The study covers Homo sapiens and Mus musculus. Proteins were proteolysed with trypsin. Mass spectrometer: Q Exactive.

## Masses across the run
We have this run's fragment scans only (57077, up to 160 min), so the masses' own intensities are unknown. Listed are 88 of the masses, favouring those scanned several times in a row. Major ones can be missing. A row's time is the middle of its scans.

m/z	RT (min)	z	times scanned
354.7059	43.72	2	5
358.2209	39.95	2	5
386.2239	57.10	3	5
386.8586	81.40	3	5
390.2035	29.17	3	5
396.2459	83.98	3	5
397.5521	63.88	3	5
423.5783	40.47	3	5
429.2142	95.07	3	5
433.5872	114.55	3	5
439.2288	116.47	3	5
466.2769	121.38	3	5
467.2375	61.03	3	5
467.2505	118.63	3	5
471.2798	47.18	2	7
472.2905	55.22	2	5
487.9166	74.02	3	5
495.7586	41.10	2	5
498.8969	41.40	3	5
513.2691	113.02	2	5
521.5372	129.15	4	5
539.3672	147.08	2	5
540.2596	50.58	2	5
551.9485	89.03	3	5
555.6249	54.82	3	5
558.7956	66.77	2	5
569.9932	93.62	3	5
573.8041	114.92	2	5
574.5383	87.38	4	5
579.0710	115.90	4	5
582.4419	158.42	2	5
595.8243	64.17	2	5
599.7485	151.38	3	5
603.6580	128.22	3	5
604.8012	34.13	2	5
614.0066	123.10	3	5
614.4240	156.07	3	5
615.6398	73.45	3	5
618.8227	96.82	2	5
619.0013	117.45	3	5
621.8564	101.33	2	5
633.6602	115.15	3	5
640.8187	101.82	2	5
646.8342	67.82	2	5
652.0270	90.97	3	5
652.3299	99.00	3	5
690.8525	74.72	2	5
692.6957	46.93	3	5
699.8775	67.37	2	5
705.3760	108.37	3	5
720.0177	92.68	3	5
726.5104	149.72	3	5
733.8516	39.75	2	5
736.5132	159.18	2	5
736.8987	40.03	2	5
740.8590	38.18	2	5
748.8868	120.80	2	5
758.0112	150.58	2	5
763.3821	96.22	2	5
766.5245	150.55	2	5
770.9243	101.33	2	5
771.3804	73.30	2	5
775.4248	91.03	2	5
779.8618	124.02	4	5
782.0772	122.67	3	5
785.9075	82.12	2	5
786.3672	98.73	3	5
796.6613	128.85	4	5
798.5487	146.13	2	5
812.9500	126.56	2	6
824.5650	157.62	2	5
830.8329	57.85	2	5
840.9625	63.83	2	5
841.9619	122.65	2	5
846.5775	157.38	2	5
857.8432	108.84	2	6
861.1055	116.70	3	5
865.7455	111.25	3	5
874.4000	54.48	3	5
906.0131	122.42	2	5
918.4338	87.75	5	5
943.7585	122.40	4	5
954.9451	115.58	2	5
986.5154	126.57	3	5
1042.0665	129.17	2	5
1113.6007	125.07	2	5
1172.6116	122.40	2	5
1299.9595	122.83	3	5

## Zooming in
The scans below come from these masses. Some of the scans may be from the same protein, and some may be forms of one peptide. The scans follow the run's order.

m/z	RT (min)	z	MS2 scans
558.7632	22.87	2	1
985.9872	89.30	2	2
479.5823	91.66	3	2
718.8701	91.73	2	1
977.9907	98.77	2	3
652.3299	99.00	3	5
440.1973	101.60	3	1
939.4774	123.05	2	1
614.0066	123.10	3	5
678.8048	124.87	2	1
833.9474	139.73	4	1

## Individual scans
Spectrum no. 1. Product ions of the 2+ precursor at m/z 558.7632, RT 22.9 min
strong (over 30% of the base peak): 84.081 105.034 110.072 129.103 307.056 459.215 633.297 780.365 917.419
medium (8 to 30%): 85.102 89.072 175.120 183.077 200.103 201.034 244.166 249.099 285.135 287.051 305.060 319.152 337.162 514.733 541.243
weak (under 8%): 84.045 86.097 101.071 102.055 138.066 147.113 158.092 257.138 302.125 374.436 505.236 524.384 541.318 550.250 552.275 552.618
Assigned peaks: 175.12 = y1 +R, 505.24 = y4 +ENS, 633.30 = y5 +Q, 780.37 = y6 +F, 917.42 = y7 +H, 459.22 = y7^2+, 200.10 = b2 +AQ, 337.16 = b3 +H, 158.09 = y1-NH3, 514.73 = y8-NH3^2+, 183.08 = b2-NH3, 319.15 = b3-H2O, 550.25 = precursor-NH3^2+, 257.14 = int. HF-CO, 285.14 = int. HF, 84.05 = imm(E-H2O), 101.07 = imm(Q), 102.06 = imm(E), 110.07 = imm(H)
Top candidate: AQHFQENSR 99%

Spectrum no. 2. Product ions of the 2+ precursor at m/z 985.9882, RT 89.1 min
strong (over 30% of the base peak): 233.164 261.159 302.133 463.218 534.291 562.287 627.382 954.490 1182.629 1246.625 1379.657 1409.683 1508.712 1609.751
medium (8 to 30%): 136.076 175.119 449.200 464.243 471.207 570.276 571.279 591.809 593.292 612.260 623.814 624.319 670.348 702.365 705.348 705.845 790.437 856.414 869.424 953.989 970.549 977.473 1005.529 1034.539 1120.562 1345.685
Assigned peaks: 702.37 = y6, 1034.54 = y9 +GFK, 1246.63 = y11 +PD, 623.81 = y11^2+, 1409.68 = y12 +Y, 705.35 = y12^2+, 261.16 = b2 +FL, 463.22 = b4 +SD, 562.29 = b5 +V, 970.55 = y9-CH4SO, 1182.63 = y11-CH4SO, 1345.69 = y12-CH4SO, 233.16 = a2, 534.29 = a5, 953.99 = precursor-CH4SO^2+, 977.47 = precursor-NH3^2+, 302.13 = int. SDV, 136.08 = imm(Y), 624.32 = y11^2+ isotope, 705.85 = y12^2+ isotope, 954.49 = precursor-CH4SO^2+ isotope
Top candidate: FLSDVYPDGFKGHM[Oxidation]LTK 90%

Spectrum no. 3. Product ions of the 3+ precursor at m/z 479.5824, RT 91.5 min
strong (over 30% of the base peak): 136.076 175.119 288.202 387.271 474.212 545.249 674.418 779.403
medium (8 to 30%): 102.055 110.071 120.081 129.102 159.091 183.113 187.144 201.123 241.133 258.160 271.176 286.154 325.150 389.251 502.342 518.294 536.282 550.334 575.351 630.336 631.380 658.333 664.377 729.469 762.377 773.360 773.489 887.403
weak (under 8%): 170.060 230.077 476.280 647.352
Assigned peaks: 175.12 = y1 +R, 288.20 = y2 +I, 387.27 = y3 +V, 550.33 = y4 +Y, 664.38 = y5 +N, 779.40 = y6 +D, 474.21 = b4, 545.25 = b5 +A, 658.33 = b6 +L, 773.36 = b7 +D, 887.40 = b8 +N, 271.18 = y2-NH3, 647.35 = y5-NH3, 762.38 = y6-NH3, 630.34 = a6, 230.08 = int. DN, 136.08 = imm(Y)
Top candidate: RMADALDNYVIR 99%

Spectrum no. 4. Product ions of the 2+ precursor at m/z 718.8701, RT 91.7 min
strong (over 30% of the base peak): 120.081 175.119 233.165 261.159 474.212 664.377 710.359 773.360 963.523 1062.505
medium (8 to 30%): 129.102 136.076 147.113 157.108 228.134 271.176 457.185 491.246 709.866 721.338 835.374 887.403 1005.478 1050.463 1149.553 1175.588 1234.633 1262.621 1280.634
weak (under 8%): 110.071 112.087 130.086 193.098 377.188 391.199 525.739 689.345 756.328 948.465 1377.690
The same neutral mass as scan 3, at another charge and at about the same time. The peaks in common include scan 3's b4, b7, b8, y1 and y5.
Assigned peaks: 175.12 = y1 +R, 664.38 = y5, 963.52 = y8 +ALD, 1280.63 = y11 +MAD, 474.21 = b4, 773.36 = b7 +ALD, 887.40 = b8 +N, 1050.46 = b9 +Y, 525.74 = b9^2+, 1262.62 = b11 +VI, 157.11 = y1-H2O, 271.18 = y2-NH3, 457.19 = b4-NH3, 756.33 = b7-NH3, 709.87 = precursor-H2O^2+, 710.36 = precursor-NH3^2+, 112.09 = imm(R-NH3), 136.08 = imm(Y)
Top candidate: RMADALDNYVIR 99%

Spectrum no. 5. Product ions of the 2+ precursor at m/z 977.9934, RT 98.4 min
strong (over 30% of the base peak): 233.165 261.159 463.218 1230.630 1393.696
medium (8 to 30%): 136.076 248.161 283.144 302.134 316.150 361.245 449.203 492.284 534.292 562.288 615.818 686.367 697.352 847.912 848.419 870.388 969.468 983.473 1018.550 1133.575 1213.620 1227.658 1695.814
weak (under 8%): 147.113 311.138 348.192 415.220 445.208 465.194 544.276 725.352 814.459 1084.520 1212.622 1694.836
Relative to scan 2, this peptide measures about 15.99 Da lighter. The peaks in common include that scan's b2, b4 and b5. Moved by the same mass, divided by the ion's charge: that scan's y6 to 686.37, y9 to 1018.55, y11 to 1230.63, y11^2+ to 615.82, y12 to 1393.70.
Assigned peaks: 147.11 = y1 +K, 248.16 = y2 +T, 361.25 = y3 +L, 492.28 = y4 +M, 686.37 = y6 +GH, 814.46 = y7 +K, 1018.55 = y9 +GF, 1133.58 = y10 +D, 1230.63 = y11 +P, 615.82 = y11^2+, 1393.70 = y12 +Y, 697.35 = y12^2+, 1694.84 = y15 +SDV, 847.91 = y15^2+, 261.16 = b2 +FL, 348.19 = b3 +S, 463.22 = b4 +D, 562.29 = b5 +V, 725.35 = b6 +Y, 1212.62 = y11-H2O, 445.21 = b4-H2O, 544.28 = b5-H2O, 233.17 = a2, 534.29 = a5, 969.47 = precursor-NH3^2+, 302.13 = int. SDV, 316.15 = int. LSD, 415.22 = int. LSDV, 465.19 = int. SDVY, 136.08 = imm(Y), 848.42 = y15^2+ isotope, 1213.62 = y11-H2O isotope
Top candidate: FLSDVYPDGFKGHMLTK 99%

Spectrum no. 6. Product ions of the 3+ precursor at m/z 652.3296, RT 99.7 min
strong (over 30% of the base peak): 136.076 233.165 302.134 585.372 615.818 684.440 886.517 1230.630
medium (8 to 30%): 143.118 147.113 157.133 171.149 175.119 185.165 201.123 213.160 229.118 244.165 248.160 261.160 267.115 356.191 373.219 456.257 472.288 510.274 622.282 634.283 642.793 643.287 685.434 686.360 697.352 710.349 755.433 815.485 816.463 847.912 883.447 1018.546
Same neutral mass as scan 5, at another charge. Shared peaks include that scan's y1, y2, y6, y9, y11, y11^2+, y12^2+ and y15^2+.
Assigned peaks: 147.11 = y1 +K, 248.16 = y2 +T, 686.36 = y6, 1018.55 = y9 +GFK, 1230.63 = y11 +PD, 615.82 = y11^2+, 697.35 = y12^2+ +Y, 847.91 = y15^2+ +SDV, 261.16 = b2 +FL, 233.17 = a2, 201.12 = int. LS, 302.13 = int. SDV, 136.08 = imm(Y)
Top candidate: FLSDVYPDGFKGHMLTK 90%

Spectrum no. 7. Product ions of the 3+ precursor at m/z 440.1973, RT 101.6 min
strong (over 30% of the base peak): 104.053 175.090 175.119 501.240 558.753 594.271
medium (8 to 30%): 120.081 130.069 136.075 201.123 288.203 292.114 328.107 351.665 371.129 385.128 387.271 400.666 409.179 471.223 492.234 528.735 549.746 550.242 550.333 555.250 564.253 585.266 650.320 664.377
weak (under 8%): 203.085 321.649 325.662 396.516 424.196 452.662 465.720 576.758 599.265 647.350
Compared with scan 3, this peptide measures about 118.16 Da lighter. Recurring here: scan 3's y1, y2, y3, y4 and y5.
Assigned peaks: 175.12 = y1 +R, 288.20 = y2 +I, 387.27 = y3 +V, 550.33 = y4 +Y, 664.38 = y5 +N, 409.18 = y6^2+ +D[Cation:Ca], 465.72 = y7^2+ +L, 501.24 = y8^2+ +A, 558.75 = y9^2+ +D, 594.27 = y10^2+ +A, 396.52 = y10^3+, 203.09 = b2 +MA, 647.35 = y5-NH3, 400.67 = y6-NH3^2+, 492.23 = y8-H2O^2+, 549.75 = y9-H2O^2+, 550.24 = y9-NH3^2+, 585.27 = y10-H2O^2+, 175.09 = a2, 104.05 = imm(M), 136.08 = imm(Y)
Top candidate: MADALDNYVIR and a calcium ion in place of two protons (+37.947 Da), position not fixed by the fragments 90%

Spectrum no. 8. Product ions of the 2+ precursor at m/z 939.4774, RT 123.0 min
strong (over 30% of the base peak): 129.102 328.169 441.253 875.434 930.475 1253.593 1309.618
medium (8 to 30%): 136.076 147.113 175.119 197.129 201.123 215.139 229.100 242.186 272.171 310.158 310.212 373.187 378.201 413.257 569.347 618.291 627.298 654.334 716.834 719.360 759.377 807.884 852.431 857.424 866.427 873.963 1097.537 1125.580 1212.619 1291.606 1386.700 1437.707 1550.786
Assigned peaks: 147.11 = y1 +K, 1097.54 = y9, 1309.62 = y11 +PD, 1437.71 = y12 +K, 719.36 = y12^2+, 1550.79 = y13 +I, 873.96 = y15^2+ +PV, 229.10 = b2 +MP, 328.17 = b3 +V, 441.25 = b4 +I, 569.35 = b5 +K, 716.83 = b12^2+, 866.43 = b15^2+ +LSV, 129.10 = y1-H2O, 1291.61 = y11-H2O, 310.16 = b3-H2O, 807.88 = b14-H2O^2+, 857.42 = b15-H2O^2+, 413.26 = a4, 930.48 = precursor-H2O^2+, 197.13 = int. PV, 201.12 = int. LS, 242.19 = int. IK, 310.21 = int. PVI
Top candidate: MPVIKPDIANWELSVK with a calcium ion in place of two protons (+37.947 Da); the site is not settled 90%

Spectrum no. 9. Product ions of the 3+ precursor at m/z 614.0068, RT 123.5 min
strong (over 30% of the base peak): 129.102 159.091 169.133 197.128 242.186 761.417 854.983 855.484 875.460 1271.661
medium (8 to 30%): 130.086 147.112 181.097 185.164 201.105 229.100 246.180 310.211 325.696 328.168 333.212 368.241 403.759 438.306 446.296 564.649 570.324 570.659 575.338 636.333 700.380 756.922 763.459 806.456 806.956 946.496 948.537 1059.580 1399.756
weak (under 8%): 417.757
Compared with scan 8, this peptide measures about 37.94 Da lighter. Recurring here: that scan's b2, b3 and y1. Moved by the same mass, divided by the ion's charge: scan 8's y9 to 1059.58, y11 to 1271.66, y12 to 1399.76, y12^2+ to 700.38, y15^2+ to 854.98.
Assigned peaks: 147.11 = y1 +K, 246.18 = y2 +V, 333.21 = y3 +S, 446.30 = y4 +L, 575.34 = y5 +E, 761.42 = y6 +W, 875.46 = y7 +N, 946.50 = y8 +A, 1059.58 = y9 +I, 1271.66 = y11 +PD, 636.33 = y11^2+, 1399.76 = y12 +K, 700.38 = y12^2+, 756.92 = y13^2+ +I, 806.46 = y14^2+ +V, 854.98 = y15^2+ +P, 570.32 = y15^3+, 229.10 = b2 +MP, 328.17 = b3 +V, 129.10 = y1-H2O, 130.09 = y1-NH3, 201.11 = a2, 169.13 = int. PV-CO, 197.13 = int. PV, 242.19 = int. IK, 310.21 = int. PVI, 438.31 = int. PVIK, 159.09 = imm(W), 570.66 = y15^3+ isotope, 806.96 = y14^2+ isotope, 855.48 = y15^2+ isotope
Top candidate: MPVIKPDIANWELSVK 99%

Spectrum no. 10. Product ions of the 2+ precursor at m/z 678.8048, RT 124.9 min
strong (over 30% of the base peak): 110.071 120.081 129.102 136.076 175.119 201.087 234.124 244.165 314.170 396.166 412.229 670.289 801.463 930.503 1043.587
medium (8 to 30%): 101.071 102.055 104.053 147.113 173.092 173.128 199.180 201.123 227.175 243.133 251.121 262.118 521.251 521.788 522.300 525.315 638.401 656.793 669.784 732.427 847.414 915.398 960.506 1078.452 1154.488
Assigned peaks: 175.12 = y1 +R, 521.25 = y4 +MNT, 262.12 = b2 +NF, 915.40 = y7-NH3, 1078.45 = y8-NH3, 234.12 = a2, 670.29 = precursor-NH3^2+, 104.05 = imm(M), 120.08 = imm(F), 136.08 = imm(Y)
Top candidate: NFYFLEMNTR with a sodium ion in place of a proton (+21.982 Da); the site is not settled 25%; other 75%

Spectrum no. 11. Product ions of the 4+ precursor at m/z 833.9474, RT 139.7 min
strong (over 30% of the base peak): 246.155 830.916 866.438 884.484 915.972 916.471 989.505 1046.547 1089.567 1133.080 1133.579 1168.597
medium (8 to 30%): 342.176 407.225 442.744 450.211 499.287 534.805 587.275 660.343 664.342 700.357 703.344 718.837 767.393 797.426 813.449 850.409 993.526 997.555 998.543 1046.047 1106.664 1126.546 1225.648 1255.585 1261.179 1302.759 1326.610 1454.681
Assigned peaks: 830.92 = y13^2+, 866.44 = y14^2+ +A, 915.97 = y15^2+ +V, 989.51 = y16^2+ +F, 1046.05 = y17^2+ +L, 1089.57 = y18^2+ +S, 1133.08 = y19^2+ +S, 1168.60 = y20^2+ +A, 587.28 = b5, 700.36 = b6 +L, 813.45 = b7 +L, 407.23 = b7^2+, 884.48 = b8 +A, 442.74 = b8^2+, 997.56 = b9 +I, 499.29 = b9^2+, 534.81 = b10^2+ +A, 450.21 = y7-H2O^2+, 1255.59 = y10-NH3, 1225.65 = b12-NH3, 916.47 = y15^2+ isotope, 1046.55 = y17^2+ isotope, 1133.58 = y19^2+ isotope
Top candidate: SEKNQLLAIASSLFVAFQLRAQHFQENSR 90%

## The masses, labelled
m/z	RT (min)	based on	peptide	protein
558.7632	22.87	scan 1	AQHFQENSR	PCCA
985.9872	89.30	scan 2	FLSDVYPDGFKGHM[Oxidation]LTK	PCCA
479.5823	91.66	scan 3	RMADALDNYVIR	PCCA
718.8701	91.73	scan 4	RMADALDNYVIR	PCCA
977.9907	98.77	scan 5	FLSDVYPDGFKGHMLTK	PCCA
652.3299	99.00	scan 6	FLSDVYPDGFKGHMLTK	PCCA
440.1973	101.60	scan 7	MADALDNYVIR with a calcium ion in place of two protons (+37.947 Da) (unlocalised)	PCCA
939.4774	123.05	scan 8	MPVIKPDIANWELSVK with a calcium ion in place of two protons (+37.947 Da); the site is not settled	PCCA
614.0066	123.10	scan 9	MPVIKPDIANWELSVK	PCCA
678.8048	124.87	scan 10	NFYFLEMNTR + a sodium ion in place of a proton (+21.982 Da) (site open) (only a guess)	PCCA, if the peptide is right
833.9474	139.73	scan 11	SEKNQLLAIASSLFVAFQLRAQHFQENSR	PCCA

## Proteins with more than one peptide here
- Scans 1, 2, 3, 4, 5, 6, 7, 8, 9 and 11: 6 peptides of Propionyl-CoA carboxylase alpha chain, mitochondrial (PCCA, P05165). These scans cover residues 465-476 and 503-564 of its 728 residues. Scan 10 may belong here too.